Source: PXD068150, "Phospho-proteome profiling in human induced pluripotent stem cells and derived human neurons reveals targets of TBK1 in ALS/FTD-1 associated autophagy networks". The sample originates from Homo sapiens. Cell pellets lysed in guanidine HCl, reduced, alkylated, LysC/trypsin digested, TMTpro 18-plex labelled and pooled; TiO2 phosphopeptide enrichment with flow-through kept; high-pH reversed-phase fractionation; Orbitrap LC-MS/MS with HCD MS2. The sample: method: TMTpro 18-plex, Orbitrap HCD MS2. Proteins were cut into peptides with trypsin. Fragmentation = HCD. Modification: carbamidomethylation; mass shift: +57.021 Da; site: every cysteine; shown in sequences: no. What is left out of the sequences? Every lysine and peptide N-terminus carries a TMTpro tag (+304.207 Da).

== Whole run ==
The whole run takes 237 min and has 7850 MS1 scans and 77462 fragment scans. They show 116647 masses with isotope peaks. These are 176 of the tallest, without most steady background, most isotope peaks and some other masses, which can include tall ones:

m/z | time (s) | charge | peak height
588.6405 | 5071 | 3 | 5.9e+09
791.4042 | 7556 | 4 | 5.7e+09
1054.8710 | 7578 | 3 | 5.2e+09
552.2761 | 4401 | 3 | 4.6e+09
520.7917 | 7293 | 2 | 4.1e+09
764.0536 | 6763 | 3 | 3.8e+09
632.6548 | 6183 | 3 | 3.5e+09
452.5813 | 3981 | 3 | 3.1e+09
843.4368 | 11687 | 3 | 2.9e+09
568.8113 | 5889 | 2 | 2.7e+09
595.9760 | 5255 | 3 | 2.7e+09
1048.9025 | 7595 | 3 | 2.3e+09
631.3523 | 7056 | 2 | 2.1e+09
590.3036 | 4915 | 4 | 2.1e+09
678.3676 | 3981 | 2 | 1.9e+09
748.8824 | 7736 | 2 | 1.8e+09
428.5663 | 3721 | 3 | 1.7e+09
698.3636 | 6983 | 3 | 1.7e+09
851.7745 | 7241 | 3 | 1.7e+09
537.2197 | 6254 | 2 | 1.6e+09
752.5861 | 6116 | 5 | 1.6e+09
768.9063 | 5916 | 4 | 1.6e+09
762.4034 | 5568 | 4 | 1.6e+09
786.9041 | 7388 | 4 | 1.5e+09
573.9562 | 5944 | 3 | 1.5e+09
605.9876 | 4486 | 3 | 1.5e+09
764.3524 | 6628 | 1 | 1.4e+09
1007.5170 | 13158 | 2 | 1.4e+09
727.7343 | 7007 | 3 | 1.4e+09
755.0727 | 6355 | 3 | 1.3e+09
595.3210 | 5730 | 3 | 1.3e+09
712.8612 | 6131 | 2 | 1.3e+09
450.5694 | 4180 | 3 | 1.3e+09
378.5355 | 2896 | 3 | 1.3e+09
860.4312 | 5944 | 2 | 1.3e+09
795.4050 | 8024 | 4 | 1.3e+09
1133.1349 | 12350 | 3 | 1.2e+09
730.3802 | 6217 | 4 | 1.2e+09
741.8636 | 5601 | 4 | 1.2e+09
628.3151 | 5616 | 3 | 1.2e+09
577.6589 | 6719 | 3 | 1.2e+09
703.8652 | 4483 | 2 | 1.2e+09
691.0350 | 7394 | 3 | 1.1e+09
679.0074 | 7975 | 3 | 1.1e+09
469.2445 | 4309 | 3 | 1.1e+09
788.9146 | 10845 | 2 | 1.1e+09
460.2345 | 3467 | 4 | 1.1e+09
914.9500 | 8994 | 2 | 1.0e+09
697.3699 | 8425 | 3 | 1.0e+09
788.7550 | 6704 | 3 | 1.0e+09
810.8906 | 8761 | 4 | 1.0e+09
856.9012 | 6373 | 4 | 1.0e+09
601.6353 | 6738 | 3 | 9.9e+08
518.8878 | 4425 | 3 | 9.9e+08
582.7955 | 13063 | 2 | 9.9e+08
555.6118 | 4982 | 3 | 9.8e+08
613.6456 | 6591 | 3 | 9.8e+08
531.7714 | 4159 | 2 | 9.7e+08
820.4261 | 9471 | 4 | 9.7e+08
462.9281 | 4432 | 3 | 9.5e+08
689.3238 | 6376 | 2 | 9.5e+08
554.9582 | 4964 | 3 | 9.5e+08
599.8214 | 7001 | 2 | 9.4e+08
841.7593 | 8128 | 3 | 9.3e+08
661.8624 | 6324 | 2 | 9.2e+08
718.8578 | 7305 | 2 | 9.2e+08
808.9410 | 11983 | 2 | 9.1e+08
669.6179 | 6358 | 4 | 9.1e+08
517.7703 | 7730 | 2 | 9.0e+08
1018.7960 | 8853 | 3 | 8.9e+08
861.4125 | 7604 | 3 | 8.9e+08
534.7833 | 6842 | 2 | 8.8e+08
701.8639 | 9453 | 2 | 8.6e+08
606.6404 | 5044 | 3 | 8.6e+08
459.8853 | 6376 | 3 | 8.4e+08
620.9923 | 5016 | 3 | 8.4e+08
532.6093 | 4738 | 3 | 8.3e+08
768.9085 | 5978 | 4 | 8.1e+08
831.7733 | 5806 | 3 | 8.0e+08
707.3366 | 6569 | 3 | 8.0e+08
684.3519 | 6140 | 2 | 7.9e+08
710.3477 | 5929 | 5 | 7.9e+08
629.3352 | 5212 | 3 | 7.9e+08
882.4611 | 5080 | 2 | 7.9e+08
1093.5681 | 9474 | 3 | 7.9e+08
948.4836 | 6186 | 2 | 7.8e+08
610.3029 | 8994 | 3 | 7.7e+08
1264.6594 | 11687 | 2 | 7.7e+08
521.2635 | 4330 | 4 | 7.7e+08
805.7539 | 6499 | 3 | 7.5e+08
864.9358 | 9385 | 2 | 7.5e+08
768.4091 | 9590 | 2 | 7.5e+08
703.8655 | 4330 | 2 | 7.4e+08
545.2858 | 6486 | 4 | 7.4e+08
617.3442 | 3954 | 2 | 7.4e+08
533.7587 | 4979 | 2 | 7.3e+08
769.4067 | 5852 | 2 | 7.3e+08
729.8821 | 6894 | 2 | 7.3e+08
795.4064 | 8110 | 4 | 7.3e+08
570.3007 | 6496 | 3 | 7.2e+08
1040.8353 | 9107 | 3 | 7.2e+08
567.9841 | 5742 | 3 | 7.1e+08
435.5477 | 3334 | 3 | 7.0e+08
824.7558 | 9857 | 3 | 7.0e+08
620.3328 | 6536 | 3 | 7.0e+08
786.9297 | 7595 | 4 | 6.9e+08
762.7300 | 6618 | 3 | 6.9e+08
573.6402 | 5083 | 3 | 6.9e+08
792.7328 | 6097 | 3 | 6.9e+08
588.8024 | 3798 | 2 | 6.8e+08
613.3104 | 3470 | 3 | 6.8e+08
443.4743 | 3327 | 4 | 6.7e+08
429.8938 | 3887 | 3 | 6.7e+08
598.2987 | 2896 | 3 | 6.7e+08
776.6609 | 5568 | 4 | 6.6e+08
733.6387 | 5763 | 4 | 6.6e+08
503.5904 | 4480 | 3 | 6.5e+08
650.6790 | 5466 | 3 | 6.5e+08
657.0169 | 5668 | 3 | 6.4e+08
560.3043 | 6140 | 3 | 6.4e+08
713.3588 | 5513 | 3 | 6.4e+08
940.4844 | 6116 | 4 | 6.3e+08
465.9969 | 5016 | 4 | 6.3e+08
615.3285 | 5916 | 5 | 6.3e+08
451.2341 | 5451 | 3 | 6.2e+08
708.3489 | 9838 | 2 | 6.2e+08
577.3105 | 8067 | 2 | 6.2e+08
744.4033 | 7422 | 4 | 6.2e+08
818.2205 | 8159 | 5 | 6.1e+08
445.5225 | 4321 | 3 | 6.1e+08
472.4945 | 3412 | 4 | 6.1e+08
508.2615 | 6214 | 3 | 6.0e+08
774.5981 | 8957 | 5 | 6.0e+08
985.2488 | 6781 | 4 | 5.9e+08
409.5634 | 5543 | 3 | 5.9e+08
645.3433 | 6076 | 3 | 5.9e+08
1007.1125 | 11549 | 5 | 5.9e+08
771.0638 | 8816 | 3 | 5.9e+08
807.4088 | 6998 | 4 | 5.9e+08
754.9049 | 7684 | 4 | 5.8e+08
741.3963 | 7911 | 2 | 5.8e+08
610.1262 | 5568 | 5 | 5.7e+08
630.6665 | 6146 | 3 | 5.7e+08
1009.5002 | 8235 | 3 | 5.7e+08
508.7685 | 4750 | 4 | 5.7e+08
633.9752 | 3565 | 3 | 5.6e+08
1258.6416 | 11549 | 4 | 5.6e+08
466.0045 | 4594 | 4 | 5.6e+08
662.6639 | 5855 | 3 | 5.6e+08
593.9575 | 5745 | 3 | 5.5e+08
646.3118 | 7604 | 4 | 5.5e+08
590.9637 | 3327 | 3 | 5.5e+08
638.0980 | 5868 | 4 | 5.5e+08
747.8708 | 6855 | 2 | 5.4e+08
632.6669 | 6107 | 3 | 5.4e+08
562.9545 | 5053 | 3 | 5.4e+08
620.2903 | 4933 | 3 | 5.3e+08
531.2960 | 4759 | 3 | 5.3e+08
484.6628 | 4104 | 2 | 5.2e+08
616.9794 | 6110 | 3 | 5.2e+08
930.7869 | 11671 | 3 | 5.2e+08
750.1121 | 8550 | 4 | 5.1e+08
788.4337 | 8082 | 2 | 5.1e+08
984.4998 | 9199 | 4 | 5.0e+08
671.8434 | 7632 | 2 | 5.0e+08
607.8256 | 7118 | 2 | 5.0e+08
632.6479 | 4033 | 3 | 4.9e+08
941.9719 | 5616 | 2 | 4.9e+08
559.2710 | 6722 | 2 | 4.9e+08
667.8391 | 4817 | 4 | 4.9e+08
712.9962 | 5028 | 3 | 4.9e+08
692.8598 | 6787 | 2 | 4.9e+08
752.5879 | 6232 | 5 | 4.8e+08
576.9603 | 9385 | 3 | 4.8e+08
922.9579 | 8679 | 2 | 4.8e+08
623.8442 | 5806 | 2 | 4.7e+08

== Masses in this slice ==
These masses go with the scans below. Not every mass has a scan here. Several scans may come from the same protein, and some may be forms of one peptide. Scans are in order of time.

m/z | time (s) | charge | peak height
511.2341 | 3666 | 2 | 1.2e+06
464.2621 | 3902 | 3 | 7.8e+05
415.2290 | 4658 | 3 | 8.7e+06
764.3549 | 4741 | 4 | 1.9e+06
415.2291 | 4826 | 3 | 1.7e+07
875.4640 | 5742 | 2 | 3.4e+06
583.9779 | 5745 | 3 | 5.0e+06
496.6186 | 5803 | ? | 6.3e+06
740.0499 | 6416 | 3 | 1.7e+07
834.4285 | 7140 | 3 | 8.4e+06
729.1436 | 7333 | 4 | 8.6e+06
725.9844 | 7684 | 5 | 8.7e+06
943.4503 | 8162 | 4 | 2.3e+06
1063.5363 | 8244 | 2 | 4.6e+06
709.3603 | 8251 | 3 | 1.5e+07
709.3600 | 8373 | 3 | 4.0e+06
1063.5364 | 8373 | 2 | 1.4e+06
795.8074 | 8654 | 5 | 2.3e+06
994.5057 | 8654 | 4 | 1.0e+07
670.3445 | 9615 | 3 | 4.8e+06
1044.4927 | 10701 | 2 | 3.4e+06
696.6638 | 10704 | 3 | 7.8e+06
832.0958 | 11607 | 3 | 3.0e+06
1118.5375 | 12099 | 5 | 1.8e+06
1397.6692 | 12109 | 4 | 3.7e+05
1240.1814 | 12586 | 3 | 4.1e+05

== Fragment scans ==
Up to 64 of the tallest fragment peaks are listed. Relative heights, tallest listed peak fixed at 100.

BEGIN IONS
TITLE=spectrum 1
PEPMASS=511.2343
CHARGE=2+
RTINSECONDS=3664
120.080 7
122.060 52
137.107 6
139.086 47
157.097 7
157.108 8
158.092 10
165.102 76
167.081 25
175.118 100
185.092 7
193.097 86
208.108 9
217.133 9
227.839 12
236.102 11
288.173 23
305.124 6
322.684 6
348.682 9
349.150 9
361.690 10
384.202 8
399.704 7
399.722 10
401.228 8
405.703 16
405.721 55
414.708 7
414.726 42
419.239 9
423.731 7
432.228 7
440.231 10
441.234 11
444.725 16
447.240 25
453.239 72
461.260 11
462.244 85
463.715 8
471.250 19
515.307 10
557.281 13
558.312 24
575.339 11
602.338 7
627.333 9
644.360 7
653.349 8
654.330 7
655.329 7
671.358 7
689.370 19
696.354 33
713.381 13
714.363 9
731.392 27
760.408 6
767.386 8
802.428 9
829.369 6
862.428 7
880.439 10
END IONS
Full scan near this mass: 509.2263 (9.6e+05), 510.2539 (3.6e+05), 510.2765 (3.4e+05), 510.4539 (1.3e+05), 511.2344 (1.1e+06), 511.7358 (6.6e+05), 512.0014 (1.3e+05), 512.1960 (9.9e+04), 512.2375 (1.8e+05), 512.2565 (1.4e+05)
Assignment: unassigned

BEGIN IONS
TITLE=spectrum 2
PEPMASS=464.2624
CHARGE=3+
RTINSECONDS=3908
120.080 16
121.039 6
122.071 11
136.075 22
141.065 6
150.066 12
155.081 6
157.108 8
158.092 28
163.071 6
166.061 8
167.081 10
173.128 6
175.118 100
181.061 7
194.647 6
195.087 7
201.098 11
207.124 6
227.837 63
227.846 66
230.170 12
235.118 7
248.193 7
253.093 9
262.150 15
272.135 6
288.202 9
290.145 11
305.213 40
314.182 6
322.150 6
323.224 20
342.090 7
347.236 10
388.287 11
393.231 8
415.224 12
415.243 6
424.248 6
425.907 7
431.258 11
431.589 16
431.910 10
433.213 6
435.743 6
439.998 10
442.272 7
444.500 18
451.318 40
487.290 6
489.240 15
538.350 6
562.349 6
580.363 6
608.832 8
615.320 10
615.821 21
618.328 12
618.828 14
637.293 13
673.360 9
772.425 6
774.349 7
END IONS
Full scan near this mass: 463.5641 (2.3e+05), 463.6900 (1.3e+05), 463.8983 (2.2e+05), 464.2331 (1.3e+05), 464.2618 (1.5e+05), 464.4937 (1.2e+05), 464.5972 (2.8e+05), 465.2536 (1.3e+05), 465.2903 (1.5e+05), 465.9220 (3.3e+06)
Assignment: RQEAIAQN[Deamidated]R - fairly high
From: Pre-mRNA-processing-splicing factor 8 (PRPF8, Q6P2Q9)
Labelled peaks: y1 175.118, y2 290.145, y4 489.240, y6 673.360, b6++ 487.290, b8++ 608.832, y1-H2O 157.108, y1-NH3 158.092, y2-H2O 272.135, b4-NH3 772.425, tag ion 305.213

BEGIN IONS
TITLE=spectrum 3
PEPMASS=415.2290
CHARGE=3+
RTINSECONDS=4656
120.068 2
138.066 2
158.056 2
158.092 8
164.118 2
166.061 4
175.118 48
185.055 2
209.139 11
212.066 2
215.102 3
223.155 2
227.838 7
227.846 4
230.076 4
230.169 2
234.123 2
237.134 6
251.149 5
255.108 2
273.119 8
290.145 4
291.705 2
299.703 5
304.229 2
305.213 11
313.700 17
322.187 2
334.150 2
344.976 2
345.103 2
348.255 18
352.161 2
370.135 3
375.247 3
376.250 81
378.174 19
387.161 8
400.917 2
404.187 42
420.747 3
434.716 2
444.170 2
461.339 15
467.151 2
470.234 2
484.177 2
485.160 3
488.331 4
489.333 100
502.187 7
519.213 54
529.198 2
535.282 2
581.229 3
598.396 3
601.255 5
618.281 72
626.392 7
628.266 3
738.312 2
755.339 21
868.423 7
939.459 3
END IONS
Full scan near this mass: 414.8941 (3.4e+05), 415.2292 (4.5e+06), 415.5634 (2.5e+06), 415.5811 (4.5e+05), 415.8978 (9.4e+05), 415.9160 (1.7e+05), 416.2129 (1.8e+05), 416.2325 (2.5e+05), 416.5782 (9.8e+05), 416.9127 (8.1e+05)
Assignment: ALHVN[Deamidated]NDR - high
From: Pre-mRNA-processing-splicing factor 8 (PRPF8, Q6P2Q9)
Labelled peaks: y1 175.118, y2 290.145, y3 404.187, y4 519.213, y5 618.281, y6 755.339, y6++ 378.174, y7 868.423, y7++ 434.716, b1 376.250, b2 489.333, b3 626.392, b3++ 313.700, b5++ 420.747, b7++ 535.282, y1-NH3 158.092, y2-NH3 273.119, y3-NH3 387.161, y4-NH3 502.187, y5-NH3 601.255, y6-NH3 738.312, a1 348.255, a2 461.339, a3 598.396, HV-CO internal 209.139, VN[Deamidated] internal 215.102, LH-CO internal 223.155, N[Deamidated]N internal 230.076, HV internal 237.134, LH internal 251.149, N[Deamidated]ND internal 345.103, HVN[Deamidated] internal 352.161, VN[Deamidated]ND internal 444.170, tag ion 305.213

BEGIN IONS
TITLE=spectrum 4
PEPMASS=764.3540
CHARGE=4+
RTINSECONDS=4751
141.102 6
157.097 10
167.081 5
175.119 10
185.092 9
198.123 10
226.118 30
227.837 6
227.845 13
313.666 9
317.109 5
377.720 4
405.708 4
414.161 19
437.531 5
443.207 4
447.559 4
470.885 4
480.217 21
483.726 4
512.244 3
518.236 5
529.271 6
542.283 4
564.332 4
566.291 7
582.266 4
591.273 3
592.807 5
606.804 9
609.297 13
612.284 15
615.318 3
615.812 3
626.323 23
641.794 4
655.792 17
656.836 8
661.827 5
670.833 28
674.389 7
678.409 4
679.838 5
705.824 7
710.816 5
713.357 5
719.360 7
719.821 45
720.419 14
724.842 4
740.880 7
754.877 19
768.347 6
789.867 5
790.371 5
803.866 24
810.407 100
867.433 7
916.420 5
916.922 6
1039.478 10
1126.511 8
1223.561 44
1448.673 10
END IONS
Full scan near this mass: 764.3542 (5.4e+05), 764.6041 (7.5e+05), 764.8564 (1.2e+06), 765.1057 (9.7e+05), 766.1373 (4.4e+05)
Assignment: S[Phospho]RGSGHSQEQPAPQPSGGDPSPPQER - low / SRGS[Phospho]GHSQEQPAPQPSGGDPSPPQER - low
From: Caskin-2 (CASKIN2, Q8WXE0)
Labelled peaks for the first candidate: y1 175.119, y4 529.271, y5 626.323, y5++ 313.666, y6 713.357, y7 810.407, y7++ 405.708, y10 1039.478, y11 1126.511, y12 1223.561, y12++ 612.284, y14 1448.673, y14++ 724.842, b6++ 483.726, b8++ 591.273, b9++ 655.792, b9+++ 437.531, b10++ 719.821, b10+++ 480.217, b11++ 768.347, b12++ 803.866, b14++ 916.420, y4-NH3 512.244, y5-NH3 609.297, b4-H3PO4 674.389, b7-H2O++ 518.236, b8-H3PO4++ 542.283, b8-H2O++ 582.266, b9-H3PO4++ 606.804, b10-H3PO4++ 670.833, b10-H2O++ 710.816, b11-H3PO4++ 719.360, b12-H3PO4++ 754.877, b14-H3PO4++ 867.433, PS-CO internal 157.097, PS-H2O internal 167.081, PS internal 185.092, QP-CO internal 198.123, QP internal 226.118, SGGD internal 317.109, PSGGD internal 414.161, b14++ 13C 916.922

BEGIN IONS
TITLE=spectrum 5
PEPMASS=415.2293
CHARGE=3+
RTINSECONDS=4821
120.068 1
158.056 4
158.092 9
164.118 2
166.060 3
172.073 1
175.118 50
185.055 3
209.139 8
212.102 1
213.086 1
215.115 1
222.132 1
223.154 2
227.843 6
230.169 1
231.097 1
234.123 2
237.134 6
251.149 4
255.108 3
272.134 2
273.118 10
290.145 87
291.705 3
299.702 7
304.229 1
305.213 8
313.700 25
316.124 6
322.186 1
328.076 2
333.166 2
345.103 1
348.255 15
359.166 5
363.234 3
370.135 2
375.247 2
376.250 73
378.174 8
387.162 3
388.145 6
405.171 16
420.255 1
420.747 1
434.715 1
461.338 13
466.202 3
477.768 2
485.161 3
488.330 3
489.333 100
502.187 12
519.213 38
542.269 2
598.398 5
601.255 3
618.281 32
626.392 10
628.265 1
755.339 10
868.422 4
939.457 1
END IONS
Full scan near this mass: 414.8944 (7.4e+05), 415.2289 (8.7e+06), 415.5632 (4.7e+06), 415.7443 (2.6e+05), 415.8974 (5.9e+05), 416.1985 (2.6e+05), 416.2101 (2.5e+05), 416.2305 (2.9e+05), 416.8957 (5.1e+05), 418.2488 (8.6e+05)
Same precursor as scan 3, but 3 min later. A modification may sit on another residue here, which would move the fragments between the two sites. Recurring here: that scan's y1, y2, y4, y5, y6, y6++, y7 and y7++.
Assignment: ALHVNN[Deamidated]DR - high
From: Pre-mRNA-processing-splicing factor 8 (PRPF8, Q6P2Q9)
Labelled peaks: y1 175.118, y2 290.145, y3 405.171, y4 519.213, y5 618.281, y6 755.339, y6++ 378.174, y7 868.422, y7++ 434.715, b1 376.250, b2 489.333, b3 626.392, b3++ 313.700, b4++ 363.234, b5++ 420.255, b6++ 477.768, y1-NH3 158.092, y2-H2O 272.134, y2-NH3 273.118, y3-H2O 387.162, y3-NH3 388.145, y4-NH3 502.187, y5-NH3 601.255, a1 348.255, a2 461.338, a3 598.398, HV-CO internal 209.139, LH-CO internal 223.154, HV internal 237.134, LH internal 251.149, NN[Deamidated]D internal 345.103, HVNN[Deamidated] internal 466.202, tag ion 305.213

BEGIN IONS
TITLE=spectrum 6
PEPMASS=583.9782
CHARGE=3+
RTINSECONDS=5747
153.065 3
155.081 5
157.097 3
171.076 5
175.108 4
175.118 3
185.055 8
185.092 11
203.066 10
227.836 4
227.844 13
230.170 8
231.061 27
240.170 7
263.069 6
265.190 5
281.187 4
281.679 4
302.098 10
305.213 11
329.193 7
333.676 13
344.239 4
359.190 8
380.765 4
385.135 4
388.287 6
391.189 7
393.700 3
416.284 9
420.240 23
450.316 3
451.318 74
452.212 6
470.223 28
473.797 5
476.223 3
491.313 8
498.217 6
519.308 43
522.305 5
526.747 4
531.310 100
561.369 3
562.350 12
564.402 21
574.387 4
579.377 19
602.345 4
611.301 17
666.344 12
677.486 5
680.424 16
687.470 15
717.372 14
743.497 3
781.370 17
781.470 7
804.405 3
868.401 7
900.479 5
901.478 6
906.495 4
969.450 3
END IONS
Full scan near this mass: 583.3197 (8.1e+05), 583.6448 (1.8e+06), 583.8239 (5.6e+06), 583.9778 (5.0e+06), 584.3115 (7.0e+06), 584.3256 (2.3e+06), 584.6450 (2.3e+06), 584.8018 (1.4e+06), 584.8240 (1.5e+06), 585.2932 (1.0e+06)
Assignment: DVM[Oxidation]DSTTTQK - high
From: Pre-mRNA-processing-splicing factor 8 (PRPF8, Q6P2Q9)
Labelled peaks: y1 451.318, y2 579.377, y3 680.424, y4 781.470, b1 420.240, b2 519.308, b3 666.344, b4 781.370, b5 868.401, b6 969.450, y2-H2O 561.369, y2-NH3 562.350, y2-NH3++ 281.679, b3-CH4SO 602.345, b4-CH4SO 717.372, b5-CH4SO 804.405, a2 491.313, tag ion 305.213

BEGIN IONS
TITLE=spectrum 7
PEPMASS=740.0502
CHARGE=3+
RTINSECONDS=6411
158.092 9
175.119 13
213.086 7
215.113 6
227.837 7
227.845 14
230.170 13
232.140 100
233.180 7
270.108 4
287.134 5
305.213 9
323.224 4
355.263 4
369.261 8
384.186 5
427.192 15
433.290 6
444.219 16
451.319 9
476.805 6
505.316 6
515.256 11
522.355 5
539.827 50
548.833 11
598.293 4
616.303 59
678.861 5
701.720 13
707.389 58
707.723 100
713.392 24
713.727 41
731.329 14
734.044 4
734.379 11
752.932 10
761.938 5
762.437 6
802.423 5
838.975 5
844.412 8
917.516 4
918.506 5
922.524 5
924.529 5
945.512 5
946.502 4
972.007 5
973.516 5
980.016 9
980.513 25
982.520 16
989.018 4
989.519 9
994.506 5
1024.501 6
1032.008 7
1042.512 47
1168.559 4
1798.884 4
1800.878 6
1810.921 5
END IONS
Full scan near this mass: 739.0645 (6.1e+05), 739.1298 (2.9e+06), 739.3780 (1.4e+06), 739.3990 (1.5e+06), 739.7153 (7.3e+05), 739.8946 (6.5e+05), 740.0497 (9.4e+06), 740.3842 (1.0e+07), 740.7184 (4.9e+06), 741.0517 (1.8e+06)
Assignment: KQSGSPT[Phospho]LDTAPN[Deamidated]GR - medium
From: Sodium-dependent neutral amino acid transporter B(0)AT2 (SLC6A15, Q9H2J7), if the peptide is right
Labelled peaks: y1 175.119, y2 232.140, y4 444.219, y5 515.256, y6 616.303, y7 731.329, y8 844.412, b1++ 369.261, b2++ 433.290, b3++ 476.805, b4++ 505.316, b5++ 548.833, y1-NH3 158.092, y2-NH3 215.113, y4-NH3 427.192, y6-H2O 598.293, y10-H3PO4 1024.501, y12-H3PO4 1168.559, b5-H2O++ 539.827, b7-H2O++ 678.861, b9-H3PO4++ 752.932, b11-H3PO4++ 838.975, b14-H3PO4++ 973.516, prec-H3PO4+++ 707.389, prec-H2O+++ 734.044, prec-NH3+++ 734.379, PN[Deamidated] internal 213.086, PN[Deamidated]G internal 270.108, tag ion 305.213, prec-H3PO4+++ 13C 707.723

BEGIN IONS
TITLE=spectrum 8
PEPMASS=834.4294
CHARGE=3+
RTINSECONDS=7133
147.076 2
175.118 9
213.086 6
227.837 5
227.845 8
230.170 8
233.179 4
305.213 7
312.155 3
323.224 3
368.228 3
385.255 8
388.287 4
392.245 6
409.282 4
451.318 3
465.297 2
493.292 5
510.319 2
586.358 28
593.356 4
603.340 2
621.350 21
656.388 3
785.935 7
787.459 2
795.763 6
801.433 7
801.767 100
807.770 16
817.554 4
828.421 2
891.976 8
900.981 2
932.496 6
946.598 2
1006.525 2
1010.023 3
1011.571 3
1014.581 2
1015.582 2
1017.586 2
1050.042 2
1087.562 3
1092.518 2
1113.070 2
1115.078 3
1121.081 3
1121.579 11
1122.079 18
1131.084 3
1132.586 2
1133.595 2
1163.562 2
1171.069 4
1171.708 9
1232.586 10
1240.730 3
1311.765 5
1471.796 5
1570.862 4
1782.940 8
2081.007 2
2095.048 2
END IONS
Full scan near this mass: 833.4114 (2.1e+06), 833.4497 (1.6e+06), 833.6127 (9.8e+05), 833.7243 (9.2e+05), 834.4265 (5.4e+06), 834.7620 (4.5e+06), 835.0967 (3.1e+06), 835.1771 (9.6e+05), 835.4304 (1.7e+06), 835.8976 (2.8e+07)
Assignment: STQPDVCAS[Phospho]PQEKPLR - high
From: GON-4-like protein (GON4L, Q3T8J9)
Labelled peaks: y1 175.118, y3 385.255, y4 817.554, y4++ 409.282, y5 946.598, y7 1171.708, y7++ 586.358, b1 392.245, b2 493.292, b3 621.350, b6 932.496, b7 1092.518, b8 1163.562, y3-NH3 368.228, y8-H3PO4 1240.730, y9-H3PO4 1311.765, y9-H3PO4++ 656.388, y10-H3PO4 1471.796, y11-H3PO4 1570.862, y11-H3PO4++ 785.935, y13-H3PO4 1782.940, y13-H3PO4++ 891.976, y15-H3PO4++ 1006.525, b3-H2O 603.340, b9-H3PO4 1232.586, b13-H3PO4++ 1010.023, a2 465.297, a3 593.356, prec-H3PO4+++ 801.767, prec-H2O+++ 828.421, PD internal 213.086, PDV internal 312.155, PQEK internal 787.459, tag ion 305.213

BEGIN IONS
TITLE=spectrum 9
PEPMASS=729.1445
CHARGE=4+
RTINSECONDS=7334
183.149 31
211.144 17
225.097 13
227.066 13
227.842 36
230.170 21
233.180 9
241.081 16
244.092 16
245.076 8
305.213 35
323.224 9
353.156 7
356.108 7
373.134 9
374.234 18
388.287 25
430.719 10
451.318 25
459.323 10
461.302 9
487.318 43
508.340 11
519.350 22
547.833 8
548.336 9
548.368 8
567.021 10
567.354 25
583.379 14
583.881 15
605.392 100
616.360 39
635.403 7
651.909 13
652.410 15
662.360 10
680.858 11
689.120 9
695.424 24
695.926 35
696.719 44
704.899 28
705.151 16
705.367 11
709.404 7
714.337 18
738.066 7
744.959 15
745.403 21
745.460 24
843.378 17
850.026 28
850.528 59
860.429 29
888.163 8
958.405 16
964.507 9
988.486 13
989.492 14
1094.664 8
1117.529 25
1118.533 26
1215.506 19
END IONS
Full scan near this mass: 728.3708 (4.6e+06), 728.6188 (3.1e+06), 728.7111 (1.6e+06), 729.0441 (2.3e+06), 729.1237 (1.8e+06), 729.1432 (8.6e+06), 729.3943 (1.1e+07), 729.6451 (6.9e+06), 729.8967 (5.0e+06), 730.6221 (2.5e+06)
Assignment: S[Phospho]LEEDQEPIVSHQKPGK - high
From: Elongin-A (ELOA, Q14241)
Labelled peaks: y1 451.318, y2 508.340, y3 605.392, y4++ 519.350, y5++ 583.379, y6++ 651.909, y7++ 695.424, y8++ 744.959, y10++ 850.026, y10+++ 567.021, b3 714.337, b4 843.378, b5 958.405, b7 1215.506, b2-H3PO4 487.318, b3-H3PO4 616.360, b4-H3PO4 745.403, b5-H3PO4 860.429, b6-H3PO4 988.486, b7-H3PO4 1117.529, PI-CO internal 183.149, PI internal 211.144, SH internal 225.097, ED-H2O internal 227.066, DQ internal 244.092, ED internal 245.076, SHQ internal 353.156, EDQ internal 373.134, PIVSHQ internal 662.360, tag ion 305.213, y5++ 13C 583.881, y6++ 13C 652.410, y7++ 13C 695.926, y8++ 13C 745.460, b6-H3PO4 13C 989.492, b7-H3PO4 13C 1118.533

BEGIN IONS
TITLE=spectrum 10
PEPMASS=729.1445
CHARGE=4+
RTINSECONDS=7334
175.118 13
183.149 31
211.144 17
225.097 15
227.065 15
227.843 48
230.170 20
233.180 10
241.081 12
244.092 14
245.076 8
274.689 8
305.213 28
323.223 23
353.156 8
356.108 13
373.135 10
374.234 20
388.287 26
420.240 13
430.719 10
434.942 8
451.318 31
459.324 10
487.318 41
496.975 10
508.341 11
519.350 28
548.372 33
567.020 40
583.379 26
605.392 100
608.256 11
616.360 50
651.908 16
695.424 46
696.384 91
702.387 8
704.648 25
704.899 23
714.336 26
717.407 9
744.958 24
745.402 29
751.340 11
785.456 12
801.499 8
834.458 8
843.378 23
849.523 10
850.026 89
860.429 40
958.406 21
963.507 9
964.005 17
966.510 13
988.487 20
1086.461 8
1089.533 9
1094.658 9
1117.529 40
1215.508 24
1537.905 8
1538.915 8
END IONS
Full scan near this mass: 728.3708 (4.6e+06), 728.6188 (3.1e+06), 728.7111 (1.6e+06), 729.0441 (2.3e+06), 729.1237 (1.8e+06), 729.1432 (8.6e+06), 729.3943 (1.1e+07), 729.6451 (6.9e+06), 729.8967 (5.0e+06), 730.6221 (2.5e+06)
Same precursor as scan 9 and at about the same time. Recurring here: scan 9's y3, y4++, y5++, y6++, y7++, y8++, y10++ and y10+++.
Assignment: S[Phospho]LEEDQEPIVSHQKPGK - high
From: Elongin-A (ELOA, Q14241)
Labelled peaks: y1 451.318, y2 508.341, y3 605.392, y4++ 519.350, y5++ 583.379, y6++ 651.908, y6+++ 434.942, y7++ 695.424, y8++ 744.958, y8+++ 496.975, y9++ 801.499, y10++ 850.026, y10+++ 567.020, b3 714.336, b4 843.378, b5 958.406, b6 1086.461, b7 1215.508, b2-H3PO4 487.318, b3-H3PO4 616.360, b4-H3PO4 745.402, b5-H3PO4 860.429, b6-H3PO4 988.487, b7-H3PO4 1117.529, prec-H3PO4++++ 704.648, PI-CO internal 183.149, PI internal 211.144, SH internal 225.097, ED-H2O internal 227.065, DQ internal 244.092, ED internal 245.076, SHQ internal 353.156, EDQ internal 373.135, SHQK internal 785.456, tag ion 305.213, prec-H3PO4++++ 13C 704.899

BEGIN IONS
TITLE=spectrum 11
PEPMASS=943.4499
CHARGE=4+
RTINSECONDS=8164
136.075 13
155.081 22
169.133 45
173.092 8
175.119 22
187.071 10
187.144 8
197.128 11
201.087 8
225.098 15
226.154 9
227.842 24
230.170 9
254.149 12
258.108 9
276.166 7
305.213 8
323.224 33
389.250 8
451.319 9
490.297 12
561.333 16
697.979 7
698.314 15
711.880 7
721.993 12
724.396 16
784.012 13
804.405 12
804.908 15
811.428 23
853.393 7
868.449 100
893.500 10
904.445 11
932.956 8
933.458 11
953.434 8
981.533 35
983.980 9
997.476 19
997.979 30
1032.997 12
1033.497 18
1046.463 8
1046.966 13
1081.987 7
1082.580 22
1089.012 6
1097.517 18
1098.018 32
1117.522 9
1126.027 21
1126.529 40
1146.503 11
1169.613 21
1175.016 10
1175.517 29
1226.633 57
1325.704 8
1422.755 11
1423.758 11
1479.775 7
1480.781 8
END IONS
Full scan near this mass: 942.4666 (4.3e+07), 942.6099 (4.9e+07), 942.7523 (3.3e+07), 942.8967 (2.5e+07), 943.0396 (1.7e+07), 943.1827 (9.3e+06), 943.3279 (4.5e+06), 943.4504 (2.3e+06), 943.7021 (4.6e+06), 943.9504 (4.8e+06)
Assignment: S[Phospho]HSLSRPGPTEGDAEGEAEGPVGSTLGSYATLTR - medium / SHS[Phospho]LSRPGPTEGDAEGEAEGPVGSTLGSYATLTR - very low / SHSLS[Phospho]RPGPTEGDAEGEAEGPVGSTLGSYATLTR - very low
From: Caskin-2 (CASKIN2, Q8WXE0)
Labelled peaks for the first candidate: y1 175.119, y2 276.166, y3 389.250, y4 490.297, y5 561.333, y6 724.396, y7 811.428, y8 868.449, y9 981.533, y10 1082.580, y11 1169.613, y12 1226.633, y13 1325.704, y14 1422.755, y14++ 711.880, y15 1479.775, y16++ 804.908, y19++ 933.458, y20++ 997.979, y21++ 1033.497, b13++ 853.393, b15++ 953.434, b17++ 1046.463, b17+++ 697.979, b18++ 1081.987, b19++ 1146.503, b20++ 1175.016, b13-H3PO4++ 804.405, b15-H3PO4++ 904.445, b16-H3PO4++ 932.956, b17-H3PO4++ 997.476, b18-H3PO4++ 1032.997, b19-H3PO4++ 1097.517, b20-H3PO4++ 1126.027, PG internal 155.081, PV-CO internal 169.133, AT internal 173.092, EG internal 187.071, PV internal 197.128, AE internal 201.087, HS internal 225.098, GPV internal 254.149, AEG internal 258.108, Imm-Y 136.075, tag ion 305.213, b17+++ 13C 698.314, b17++ 13C 1046.966, b19-H3PO4++ 13C 1098.018, b20-H3PO4++ 13C 1126.529, y14 13C 1423.758, y15 13C 1480.781

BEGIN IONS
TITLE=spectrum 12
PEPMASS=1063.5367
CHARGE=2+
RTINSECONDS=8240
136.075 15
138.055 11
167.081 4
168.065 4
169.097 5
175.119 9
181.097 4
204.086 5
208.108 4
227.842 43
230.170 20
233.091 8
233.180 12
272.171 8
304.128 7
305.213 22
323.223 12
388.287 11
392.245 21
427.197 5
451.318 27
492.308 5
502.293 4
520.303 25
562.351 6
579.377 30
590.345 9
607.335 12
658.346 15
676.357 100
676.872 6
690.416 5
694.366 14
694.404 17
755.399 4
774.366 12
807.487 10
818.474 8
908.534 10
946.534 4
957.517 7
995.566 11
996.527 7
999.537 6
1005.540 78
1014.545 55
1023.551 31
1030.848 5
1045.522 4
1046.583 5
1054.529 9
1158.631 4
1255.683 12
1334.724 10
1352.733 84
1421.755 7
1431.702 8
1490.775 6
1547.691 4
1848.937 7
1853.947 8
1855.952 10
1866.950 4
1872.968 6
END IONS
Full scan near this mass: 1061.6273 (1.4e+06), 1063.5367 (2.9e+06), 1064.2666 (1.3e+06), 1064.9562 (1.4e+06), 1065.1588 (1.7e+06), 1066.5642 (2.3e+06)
Assignment: SQSS[Phospho]PPYSTIDQK - high
From: Nik-related protein kinase (NRK, Q7Z2Y5)
Labelled peaks: y1 451.318, y2 579.377, y3 694.404, y4 807.487, y5 908.534, y6 995.566, y7 1158.631, y8 1255.683, y9 1352.733, y9++ 676.872, b1 392.245, b2 520.303, b3 607.335, b11 1547.691, y2-NH3 562.351, y9-H2O 1334.724, y10-H3PO4 1421.755, b2-H2O 502.293, b4-H3PO4 676.357, a2 492.308, prec-H3PO4++ 1014.545, prec-H2O++ 1054.529, Imm-Y 136.075, tag ion 305.213

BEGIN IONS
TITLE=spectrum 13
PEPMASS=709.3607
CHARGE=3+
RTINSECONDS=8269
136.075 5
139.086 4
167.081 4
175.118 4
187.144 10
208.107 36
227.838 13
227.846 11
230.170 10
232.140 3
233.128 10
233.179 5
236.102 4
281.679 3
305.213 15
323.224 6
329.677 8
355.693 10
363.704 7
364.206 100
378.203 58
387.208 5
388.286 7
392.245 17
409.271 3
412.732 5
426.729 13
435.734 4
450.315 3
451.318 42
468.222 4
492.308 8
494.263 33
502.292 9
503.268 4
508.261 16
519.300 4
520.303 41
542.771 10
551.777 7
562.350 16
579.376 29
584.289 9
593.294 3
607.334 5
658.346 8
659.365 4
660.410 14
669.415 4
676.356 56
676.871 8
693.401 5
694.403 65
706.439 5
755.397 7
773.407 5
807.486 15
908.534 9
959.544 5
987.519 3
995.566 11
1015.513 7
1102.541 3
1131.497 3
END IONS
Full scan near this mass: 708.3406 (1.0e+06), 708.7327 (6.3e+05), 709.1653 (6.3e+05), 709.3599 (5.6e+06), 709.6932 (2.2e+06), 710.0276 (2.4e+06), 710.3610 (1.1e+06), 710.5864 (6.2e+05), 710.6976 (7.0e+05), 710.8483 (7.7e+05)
Same neutral mass as scan 12, at another charge and at about the same time. The peaks in common include that scan's b3, y1, y2, y3, y4, y5, y6 and y9++.
Assignment: SQSS[Phospho]PPYSTIDQK - high
From: Nik-related protein kinase (NRK, Q7Z2Y5)
Labelled peaks: y1 451.318, y2 579.376, y3 694.403, y4 807.486, y5 908.534, y6 995.566, y9++ 676.871, b1 392.245, b2 520.303, b3 607.334, b7 1131.497, y2-NH3 562.350, y2-NH3++ 281.679, b2-H2O 502.292, b4-H3PO4 676.356, b5-H3PO4 773.407, a2 492.308, Imm-Y 136.075, tag ion 305.213

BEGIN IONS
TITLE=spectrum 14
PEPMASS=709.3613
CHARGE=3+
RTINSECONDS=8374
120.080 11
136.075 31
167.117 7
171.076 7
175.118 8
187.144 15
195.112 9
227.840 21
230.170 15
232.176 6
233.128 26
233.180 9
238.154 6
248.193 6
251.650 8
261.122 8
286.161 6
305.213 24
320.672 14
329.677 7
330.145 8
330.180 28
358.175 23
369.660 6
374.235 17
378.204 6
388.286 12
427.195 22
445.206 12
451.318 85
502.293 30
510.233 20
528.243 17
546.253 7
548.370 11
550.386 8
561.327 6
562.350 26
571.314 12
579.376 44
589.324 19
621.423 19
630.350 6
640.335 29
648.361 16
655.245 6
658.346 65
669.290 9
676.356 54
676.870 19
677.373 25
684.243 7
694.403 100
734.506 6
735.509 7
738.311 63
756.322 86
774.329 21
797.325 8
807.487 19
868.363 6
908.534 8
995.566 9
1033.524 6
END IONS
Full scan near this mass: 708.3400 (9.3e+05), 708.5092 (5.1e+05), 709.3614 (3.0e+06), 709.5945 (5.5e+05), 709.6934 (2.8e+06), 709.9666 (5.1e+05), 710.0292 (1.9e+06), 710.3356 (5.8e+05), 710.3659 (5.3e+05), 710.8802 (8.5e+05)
The same precursor as scan 13, but 2 min later. A modification may sit on another residue here, which would move the fragments between the two sites. Shared peaks include scan 13's y1, y2, y3, y4, y5, y6 and y9++.
Assignment: S[Phospho]QSSPPYSTIDQK - high
From: Nik-related protein kinase (NRK, Q7Z2Y5)
Labelled peaks: y1 451.318, y2 579.376, y3 694.403, y4 807.487, y5 908.534, y6 995.566, y9++ 676.870, b4 774.329, y2-NH3 562.350, y3-NH3 677.373, b2-H3PO4 502.293, b3-H3PO4 589.324, b3-H2O 669.290, b4-H3PO4 676.356, b4-H2O 756.322, b7-H3PO4 1033.524, PP-CO internal 167.117, PP internal 195.112, PY-CO internal 233.128, PY internal 261.122, PPY internal 358.175, SPPY internal 445.206, PPYST internal 546.253, Imm-Y 136.075, tag ion 305.213

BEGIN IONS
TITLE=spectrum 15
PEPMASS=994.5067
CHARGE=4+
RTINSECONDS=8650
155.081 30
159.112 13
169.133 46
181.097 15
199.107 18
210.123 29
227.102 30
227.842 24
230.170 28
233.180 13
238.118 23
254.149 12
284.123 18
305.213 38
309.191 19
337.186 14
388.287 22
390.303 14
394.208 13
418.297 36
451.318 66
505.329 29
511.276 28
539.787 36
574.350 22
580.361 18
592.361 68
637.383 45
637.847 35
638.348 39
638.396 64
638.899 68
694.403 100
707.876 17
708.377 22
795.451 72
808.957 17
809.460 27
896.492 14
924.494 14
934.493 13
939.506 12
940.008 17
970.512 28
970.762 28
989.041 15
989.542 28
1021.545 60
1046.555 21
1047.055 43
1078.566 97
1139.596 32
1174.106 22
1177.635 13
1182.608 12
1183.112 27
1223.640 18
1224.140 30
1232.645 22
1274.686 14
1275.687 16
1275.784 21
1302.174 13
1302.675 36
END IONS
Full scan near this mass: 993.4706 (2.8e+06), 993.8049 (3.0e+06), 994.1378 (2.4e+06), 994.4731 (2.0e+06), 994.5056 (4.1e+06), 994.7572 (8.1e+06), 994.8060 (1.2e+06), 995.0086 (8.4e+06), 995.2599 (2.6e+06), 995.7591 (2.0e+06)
Assignment: LSSPPGKPEDSSSVDGQSVGT[Phospho]PVGPETGGEK - fairly high / LSSPPGKPEDSSSVDGQS[Phospho]VGTPVGPETGGEK - very low
From: GON-4-like protein (GON4L, Q3T8J9)
Labelled peaks for the first candidate: y1 451.318, y2 580.361, y3 637.383, y4 694.403, y5 795.451, y6 924.494, y7 1021.545, y7++ 511.276, y8 1078.566, y8++ 539.787, y9 1177.635, y10 1274.686, y10++ 637.847, b1 418.297, b2 505.329, b3 592.361, b7 1275.784, b7++ 638.396, b10++ 808.957, b13++ 939.506, b14++ 989.041, b15++ 1046.555, b18++ 1182.608, y12-H3PO4++ 707.876, b3-H2O 574.350, b18-NH3++ 1174.106, b19-NH3++ 1223.640, b21-H3PO4++ 1302.174, a1 390.303, PG internal 155.081, PE-CO internal 199.107, PE internal 227.102, PVG internal 254.149, GPE internal 284.123, tag ion 305.213, y10++ 13C 638.348, b7++ 13C 638.899, y12-H3PO4++ 13C 708.377, b10++ 13C 809.460, b13++ 13C 940.008, b14++ 13C 989.542, b15++ 13C 1047.055, b18++ 13C 1183.112, b19-NH3++ 13C 1224.140, y10 13C 1275.687, b21-H3PO4++ 13C 1302.675

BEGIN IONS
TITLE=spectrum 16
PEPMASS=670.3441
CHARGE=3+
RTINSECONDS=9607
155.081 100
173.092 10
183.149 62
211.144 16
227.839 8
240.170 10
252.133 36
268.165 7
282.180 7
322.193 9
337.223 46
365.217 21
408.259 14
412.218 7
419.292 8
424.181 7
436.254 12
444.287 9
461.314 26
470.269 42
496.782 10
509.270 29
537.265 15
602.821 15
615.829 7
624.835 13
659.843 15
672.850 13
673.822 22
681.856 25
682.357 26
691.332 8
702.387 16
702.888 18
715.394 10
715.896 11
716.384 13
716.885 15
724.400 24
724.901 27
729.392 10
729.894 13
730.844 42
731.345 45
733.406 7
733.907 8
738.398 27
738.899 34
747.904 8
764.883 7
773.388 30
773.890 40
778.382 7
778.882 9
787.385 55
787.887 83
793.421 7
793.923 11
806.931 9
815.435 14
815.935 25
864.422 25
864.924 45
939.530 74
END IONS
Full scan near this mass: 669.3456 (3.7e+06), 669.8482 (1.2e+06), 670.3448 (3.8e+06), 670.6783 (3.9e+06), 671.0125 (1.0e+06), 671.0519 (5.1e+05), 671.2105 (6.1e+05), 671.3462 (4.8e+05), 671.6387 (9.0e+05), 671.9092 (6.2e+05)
Assignment: no reliable match

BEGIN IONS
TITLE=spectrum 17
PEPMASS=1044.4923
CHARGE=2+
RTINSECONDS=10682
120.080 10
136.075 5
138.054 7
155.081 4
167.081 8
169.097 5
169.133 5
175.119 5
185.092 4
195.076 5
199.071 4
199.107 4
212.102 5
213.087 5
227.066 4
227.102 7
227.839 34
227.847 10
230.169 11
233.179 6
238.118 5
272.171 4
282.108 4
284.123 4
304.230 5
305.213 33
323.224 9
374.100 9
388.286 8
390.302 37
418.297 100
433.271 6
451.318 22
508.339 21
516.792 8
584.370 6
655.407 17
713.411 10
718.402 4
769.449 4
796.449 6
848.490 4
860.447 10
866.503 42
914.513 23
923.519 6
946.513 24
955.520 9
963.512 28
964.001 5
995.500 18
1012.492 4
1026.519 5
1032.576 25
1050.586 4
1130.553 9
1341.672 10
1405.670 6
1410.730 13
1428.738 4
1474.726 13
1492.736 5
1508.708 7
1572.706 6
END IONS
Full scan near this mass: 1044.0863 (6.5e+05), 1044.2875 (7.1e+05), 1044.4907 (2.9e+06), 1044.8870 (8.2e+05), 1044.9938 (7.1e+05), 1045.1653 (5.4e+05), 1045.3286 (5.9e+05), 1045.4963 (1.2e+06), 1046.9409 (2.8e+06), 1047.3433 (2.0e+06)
Assignment: IPS[Phospho]EM[Oxidation]PS[Phospho]PNFGK - high
From: Sodium-dependent neutral amino acid transporter B(0)AT2 (SLC6A15, Q9H2J7)
Labelled peaks: y1 451.318, y2 508.339, y3 655.407, y4 769.449, y5 866.503, y7 1130.553, b1 418.297, y7-H3PO4 1032.576, y7-H3PO4++ 516.792, y11-H3PO4 1572.706, b3-H3PO4 584.370, b4-H3PO4 713.411, b5-H3PO4 860.447, a1 390.302, prec-H3PO4++ 995.500, prec-CH4SO++ 1012.492, PN internal 212.102, Imm-F 120.080, tag ion 305.213

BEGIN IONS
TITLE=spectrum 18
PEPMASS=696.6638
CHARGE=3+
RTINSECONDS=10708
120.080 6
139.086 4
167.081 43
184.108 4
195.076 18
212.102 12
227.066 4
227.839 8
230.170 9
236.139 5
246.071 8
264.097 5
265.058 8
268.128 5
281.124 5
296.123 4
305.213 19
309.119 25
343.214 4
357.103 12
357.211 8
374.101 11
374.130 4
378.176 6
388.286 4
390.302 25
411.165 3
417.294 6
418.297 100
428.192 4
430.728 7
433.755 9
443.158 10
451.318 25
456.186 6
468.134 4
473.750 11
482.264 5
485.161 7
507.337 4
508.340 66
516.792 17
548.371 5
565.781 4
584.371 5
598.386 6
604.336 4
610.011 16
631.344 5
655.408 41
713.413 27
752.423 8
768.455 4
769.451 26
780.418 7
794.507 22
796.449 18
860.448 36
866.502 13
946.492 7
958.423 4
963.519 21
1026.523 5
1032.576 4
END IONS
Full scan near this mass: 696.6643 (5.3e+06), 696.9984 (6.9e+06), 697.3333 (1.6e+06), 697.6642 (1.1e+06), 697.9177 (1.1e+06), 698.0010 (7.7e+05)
The same neutral mass as scan 17, at another charge and at about the same time. The peaks in common include that scan's b1, y1, y2, y3, y4 and y5.
Assignment: IPS[Phospho]EM[Oxidation]PS[Phospho]PNFGK - high
From: Sodium-dependent neutral amino acid transporter B(0)AT2 (SLC6A15, Q9H2J7)
Labelled peaks: y1 451.318, y2 508.340, y3 655.408, y4 769.451, y5 866.502, y5++ 433.755, y7++ 565.781, b1 418.297, b5 958.423, y4-NH3 752.423, y7-H3PO4 1032.576, y7-H3PO4++ 516.792, b3-H3PO4 584.371, b4-H3PO4 713.413, b5-H3PO4 860.448, a1 390.302, PN-CO internal 184.108, PN internal 212.102, PS[Phospho] internal 265.058, Imm-F 120.080, tag ion 305.213

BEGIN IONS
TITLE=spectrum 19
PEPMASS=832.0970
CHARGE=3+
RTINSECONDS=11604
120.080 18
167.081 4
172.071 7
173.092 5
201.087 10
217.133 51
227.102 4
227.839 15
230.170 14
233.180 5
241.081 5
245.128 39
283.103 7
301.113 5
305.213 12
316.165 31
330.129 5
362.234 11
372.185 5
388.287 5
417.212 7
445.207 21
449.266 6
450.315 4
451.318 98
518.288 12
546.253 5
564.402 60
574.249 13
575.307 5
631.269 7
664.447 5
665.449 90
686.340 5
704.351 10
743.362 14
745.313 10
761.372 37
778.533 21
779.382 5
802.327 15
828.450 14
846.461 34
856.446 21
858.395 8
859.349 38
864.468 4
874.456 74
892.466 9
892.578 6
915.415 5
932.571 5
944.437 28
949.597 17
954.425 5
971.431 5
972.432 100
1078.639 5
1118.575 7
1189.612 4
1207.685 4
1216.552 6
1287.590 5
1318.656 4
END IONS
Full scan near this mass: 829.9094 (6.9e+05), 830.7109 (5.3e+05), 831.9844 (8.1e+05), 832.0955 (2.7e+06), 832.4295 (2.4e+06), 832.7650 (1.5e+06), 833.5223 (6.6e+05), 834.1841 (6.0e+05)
Assignment: GSS[Phospho]GEGLPFAEEGNLTIK - fairly high
From: Caskin-2 (CASKIN2, Q8WXE0)
Labelled peaks: y1 451.318, y2 564.402, y3 665.449, y4 778.533, y5 892.578, y6 949.597, y7 1078.639, y8 1207.685, b1 362.234, b2 449.266, b5 802.327, b6 859.349, b7 972.432, b9 1216.552, b10 1287.590, y6-NH3 932.571, b3-H3PO4 518.288, b4-H3PO4 575.307, b5-H3PO4 704.351, b6-H3PO4 761.372, b7-H3PO4 874.456, b7-H2O 954.425, b9-H3PO4 1118.575, b10-H3PO4 1189.612, b11-H3PO4 1318.656, a7 944.437, GN internal 172.071, AE-CO internal 173.092, AE internal 201.087, PF-CO internal 217.133, PF internal 245.128, EGN-H2O internal 283.103, EGN internal 301.113, PFA internal 316.165, AEE internal 330.129, PFAE internal 445.207, PFAEE internal 574.249, PFAEEG internal 631.269, Imm-F 120.080, tag ion 305.213

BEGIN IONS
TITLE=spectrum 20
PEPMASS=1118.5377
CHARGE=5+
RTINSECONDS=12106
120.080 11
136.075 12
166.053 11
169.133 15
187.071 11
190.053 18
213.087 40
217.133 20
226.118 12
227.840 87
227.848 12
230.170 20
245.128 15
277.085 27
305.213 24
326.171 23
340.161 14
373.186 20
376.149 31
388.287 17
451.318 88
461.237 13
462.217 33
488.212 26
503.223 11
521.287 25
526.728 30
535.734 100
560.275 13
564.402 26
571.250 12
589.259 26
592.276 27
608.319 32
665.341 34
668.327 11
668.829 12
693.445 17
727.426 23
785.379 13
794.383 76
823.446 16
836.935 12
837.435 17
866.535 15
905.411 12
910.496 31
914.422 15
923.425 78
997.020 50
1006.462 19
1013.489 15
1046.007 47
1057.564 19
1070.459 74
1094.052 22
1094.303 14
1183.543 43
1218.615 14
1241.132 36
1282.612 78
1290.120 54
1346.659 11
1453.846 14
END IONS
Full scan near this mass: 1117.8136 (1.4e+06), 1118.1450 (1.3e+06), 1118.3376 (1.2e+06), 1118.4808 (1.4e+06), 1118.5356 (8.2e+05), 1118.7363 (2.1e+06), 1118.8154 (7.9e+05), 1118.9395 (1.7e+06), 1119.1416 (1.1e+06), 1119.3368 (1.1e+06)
Assignment: SESGEEM[Oxidation]LVPFQDTPVEVEQNTELPDYLPEDES[Phospho]PTKEQDK with an M+1 precursor - medium
From: Armadillo repeat-containing protein 1 (ARMC1, Q9NVT9), if the peptide is right
Labelled peaks: y1 451.318, y4 823.446, y7 1453.846, y7++ 727.426, y12++ 1046.007, y16++ 1290.120, y17++ 1346.659, b2 521.287, b3 608.319, b4 665.341, b5 794.383, b6 923.425, b7 1070.459, b8 1183.543, b9 1282.612, y12-H3PO4++ 997.020, y16-H3PO4++ 1241.132, b6-H2O 905.411, b7-CH4SO 1006.462, b9-CH4SO 1218.615, GE internal 187.071, PD internal 213.087, PF-CO internal 217.133, PF internal 245.128, EM[Oxidation] internal 277.085, PVE internal 326.171, PFQ internal 373.186, PDY internal 376.149, PFQD internal 488.212, PFQDT internal 589.259, Imm-F 120.080, Imm-Y 136.075, tag ion 305.213

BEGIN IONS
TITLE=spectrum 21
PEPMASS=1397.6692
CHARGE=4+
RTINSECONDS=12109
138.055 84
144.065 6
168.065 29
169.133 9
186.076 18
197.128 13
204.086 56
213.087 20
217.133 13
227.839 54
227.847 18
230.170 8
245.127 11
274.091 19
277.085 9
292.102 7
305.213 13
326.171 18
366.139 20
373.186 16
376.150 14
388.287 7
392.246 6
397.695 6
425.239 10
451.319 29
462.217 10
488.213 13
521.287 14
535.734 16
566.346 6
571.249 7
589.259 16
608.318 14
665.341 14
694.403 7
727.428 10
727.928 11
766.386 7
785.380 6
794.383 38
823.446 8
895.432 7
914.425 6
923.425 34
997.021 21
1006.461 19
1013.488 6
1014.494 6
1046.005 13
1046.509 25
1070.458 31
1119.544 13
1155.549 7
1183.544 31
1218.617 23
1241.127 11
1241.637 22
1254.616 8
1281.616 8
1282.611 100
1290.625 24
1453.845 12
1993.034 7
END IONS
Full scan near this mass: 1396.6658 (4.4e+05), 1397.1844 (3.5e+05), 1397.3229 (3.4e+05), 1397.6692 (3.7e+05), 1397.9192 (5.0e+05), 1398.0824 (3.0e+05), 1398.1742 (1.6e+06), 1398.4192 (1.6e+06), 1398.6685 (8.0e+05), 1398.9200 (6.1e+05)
Assignment: SESGEEM[Oxidation]LVPFQDTPVEVEQNTELPDYLPEDES[Phospho]PTKEQDK - fairly high
From: Armadillo repeat-containing protein 1 (ARMC1, Q9NVT9)
Labelled peaks: y1 451.319, y2 566.346, y3 694.403, y4 823.446, y7 1453.845, y7++ 727.428, y12++ 1046.005, b1 392.246, b2 521.287, b3 608.318, b4 665.341, b5 794.383, b6 923.425, b7 1070.458, b8 1183.544, b9 1282.611, y12-H3PO4 1993.034, y12-H3PO4++ 997.021, y16-H3PO4++ 1241.127, y16-NH3++ 1281.616, b7-CH4SO 1006.461, b8-CH4SO 1119.544, b9-CH4SO 1218.617, a5 766.386, a6 895.432, a8 1155.549, a9 1254.616, PVE internal 326.171, PFQ internal 373.186, PDY internal 376.150, PVEV internal 425.239, PFQD internal 488.213, PFQDT internal 589.259, tag ion 305.213, y7++ 13C 727.928, y12++ 13C 1046.509, y16-H3PO4++ 13C 1241.637

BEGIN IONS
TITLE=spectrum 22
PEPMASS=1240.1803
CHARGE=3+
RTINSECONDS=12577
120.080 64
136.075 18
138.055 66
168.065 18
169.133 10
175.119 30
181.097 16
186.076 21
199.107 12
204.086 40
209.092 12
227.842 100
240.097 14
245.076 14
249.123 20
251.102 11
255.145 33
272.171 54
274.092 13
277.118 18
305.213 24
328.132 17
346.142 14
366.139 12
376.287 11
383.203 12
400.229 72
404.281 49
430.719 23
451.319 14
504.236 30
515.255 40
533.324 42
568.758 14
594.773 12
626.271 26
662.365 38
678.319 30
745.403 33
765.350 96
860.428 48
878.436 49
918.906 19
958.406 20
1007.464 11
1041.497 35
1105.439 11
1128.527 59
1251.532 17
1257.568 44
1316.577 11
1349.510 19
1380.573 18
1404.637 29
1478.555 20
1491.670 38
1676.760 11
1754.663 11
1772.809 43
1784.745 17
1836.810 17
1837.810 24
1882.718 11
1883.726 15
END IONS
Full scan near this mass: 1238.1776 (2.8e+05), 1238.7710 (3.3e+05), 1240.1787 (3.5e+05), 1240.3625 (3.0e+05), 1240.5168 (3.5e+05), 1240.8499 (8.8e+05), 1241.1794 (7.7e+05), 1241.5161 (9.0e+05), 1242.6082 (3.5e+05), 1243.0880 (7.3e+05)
Assignment: VEET[Phospho]DM[Oxidation]EDEFEQPTM[Oxidation]SFESYLSYDQPR - high
From: Elongin-A (ELOA, Q14241)
Labelled peaks: y1 175.119, y2 272.171, y3 400.229, y4 515.255, y5 678.319, y6 765.350, y7 878.436, y8 1041.497, y9 1128.527, y10 1257.568, y11 1404.637, y12 1491.670, y15 1836.810, y15++ 918.906, b1 404.281, b2 533.324, b3 662.365, b5 958.406, b6 1105.439, b8 1349.510, b9 1478.555, b11 1754.663, b12 1882.718, y2-NH3 255.145, y3-NH3 383.203, y4-H2O++ 249.123, y7-H2O++ 430.719, y15-CH4SO 1772.809, b4-H3PO4 745.403, b5-H3PO4 860.428, b6-H3PO4 1007.464, b8-H3PO4 1251.532, b9-H3PO4 1380.573, b12-H3PO4 1784.745, a1 376.287, PT-H2O internal 181.097, PT internal 199.107, ED internal 245.076, SY internal 251.102, EF internal 277.118, PTM[Oxidation]-H2O internal 328.132, PTM[Oxidation] internal 346.142, Imm-F 120.080, Imm-Y 136.075, tag ion 305.213, y15 13C 1837.810, b12 13C 1883.726

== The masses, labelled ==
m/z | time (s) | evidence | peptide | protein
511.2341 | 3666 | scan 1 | no label | -
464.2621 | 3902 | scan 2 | RQEAIAQN[Deamidated]R | PRPF8
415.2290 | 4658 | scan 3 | ALHVN[Deamidated]NDR | PRPF8
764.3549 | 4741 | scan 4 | S[Phospho]RGSGHSQEQPAPQPSGGDPSPPQER (site uncertain) | CASKIN2
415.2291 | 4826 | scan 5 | ALHVNN[Deamidated]DR | PRPF8
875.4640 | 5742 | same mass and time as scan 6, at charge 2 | DVM[Oxidation]DSTTTQK | PRPF8
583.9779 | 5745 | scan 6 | DVM[Oxidation]DSTTTQK | PRPF8
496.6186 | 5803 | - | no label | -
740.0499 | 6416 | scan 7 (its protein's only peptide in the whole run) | KQSGSPT[Phospho]LDTAPN[Deamidated]GR (uncertain) | SLC6A15, if the peptide is right (rests on one peptide)
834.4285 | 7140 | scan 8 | STQPDVCAS[Phospho]PQEKPLR | GON4L
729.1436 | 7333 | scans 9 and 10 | S[Phospho]LEEDQEPIVSHQKPGK | ELOA
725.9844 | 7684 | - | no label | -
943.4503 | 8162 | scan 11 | S[Phospho]HSLSRPGPTEGDAEGEAEGPVGSTLGSYATLTR (site uncertain) | CASKIN2
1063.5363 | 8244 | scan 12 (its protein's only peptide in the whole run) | SQSS[Phospho]PPYSTIDQK | NRK (rests on one peptide)
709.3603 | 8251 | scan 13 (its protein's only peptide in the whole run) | SQSS[Phospho]PPYSTIDQK | NRK (rests on one peptide)
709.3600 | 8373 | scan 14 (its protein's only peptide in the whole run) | S[Phospho]QSSPPYSTIDQK | NRK (rests on one peptide)
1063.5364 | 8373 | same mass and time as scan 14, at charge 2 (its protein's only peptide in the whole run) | S[Phospho]QSSPPYSTIDQK | NRK (rests on one peptide)
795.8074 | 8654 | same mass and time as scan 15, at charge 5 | LSSPPGKPEDSSSVDGQSVGT[Phospho]PVGPETGGEK (site uncertain) | GON4L
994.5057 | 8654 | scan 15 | LSSPPGKPEDSSSVDGQSVGT[Phospho]PVGPETGGEK (site uncertain) | GON4L
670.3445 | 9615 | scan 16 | no label | -
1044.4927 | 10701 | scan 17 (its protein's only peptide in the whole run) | IPS[Phospho]EM[Oxidation]PS[Phospho]PNFGK | SLC6A15 (rests on one peptide)
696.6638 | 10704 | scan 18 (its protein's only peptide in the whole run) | IPS[Phospho]EM[Oxidation]PS[Phospho]PNFGK | SLC6A15 (rests on one peptide)
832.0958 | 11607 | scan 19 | GSS[Phospho]GEGLPFAEEGNLTIK | CASKIN2
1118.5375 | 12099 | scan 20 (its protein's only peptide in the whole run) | SESGEEM[Oxidation]LVPFQDTPVEVEQNTELPDYLPEDES[Phospho]PTKEQDK with an M+1 precursor (uncertain) | ARMC1, if the peptide is right (rests on one peptide)
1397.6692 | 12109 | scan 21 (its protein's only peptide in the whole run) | SESGEEM[Oxidation]LVPFQDTPVEVEQNTELPDYLPEDES[Phospho]PTKEQDK | ARMC1 (rests on one peptide)
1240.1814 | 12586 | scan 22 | VEET[Phospho]DM[Oxidation]EDEFEQPTM[Oxidation]SFESYLSYDQPR | ELOA

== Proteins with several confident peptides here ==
- Scans 2, 3, 5 and 6: 3 peptides of Pre-mRNA-processing-splicing factor 8 (PRPF8, Q6P2Q9). These scans cover residues 1393-1401, 1650-1659 and 1942-1949 of its 2335 residues.
- Scans 4, 11 and 19: 3 peptides of Caskin-2 (CASKIN2, Q8WXE0). These scans cover residues 705-730, 798-831 and 944-961 of its 1202 residues.
- Scans 8 and 15: 2 peptides of GON-4-like protein (GON4L, Q3T8J9). These scans cover residues 198-213 and 1424-1454 of its 2241 residues.
- Scans 9, 10 and 22: 2 peptides of Elongin-A (ELOA, Q14241). These scans cover residues 196-212 and 391-417 of its 772 residues.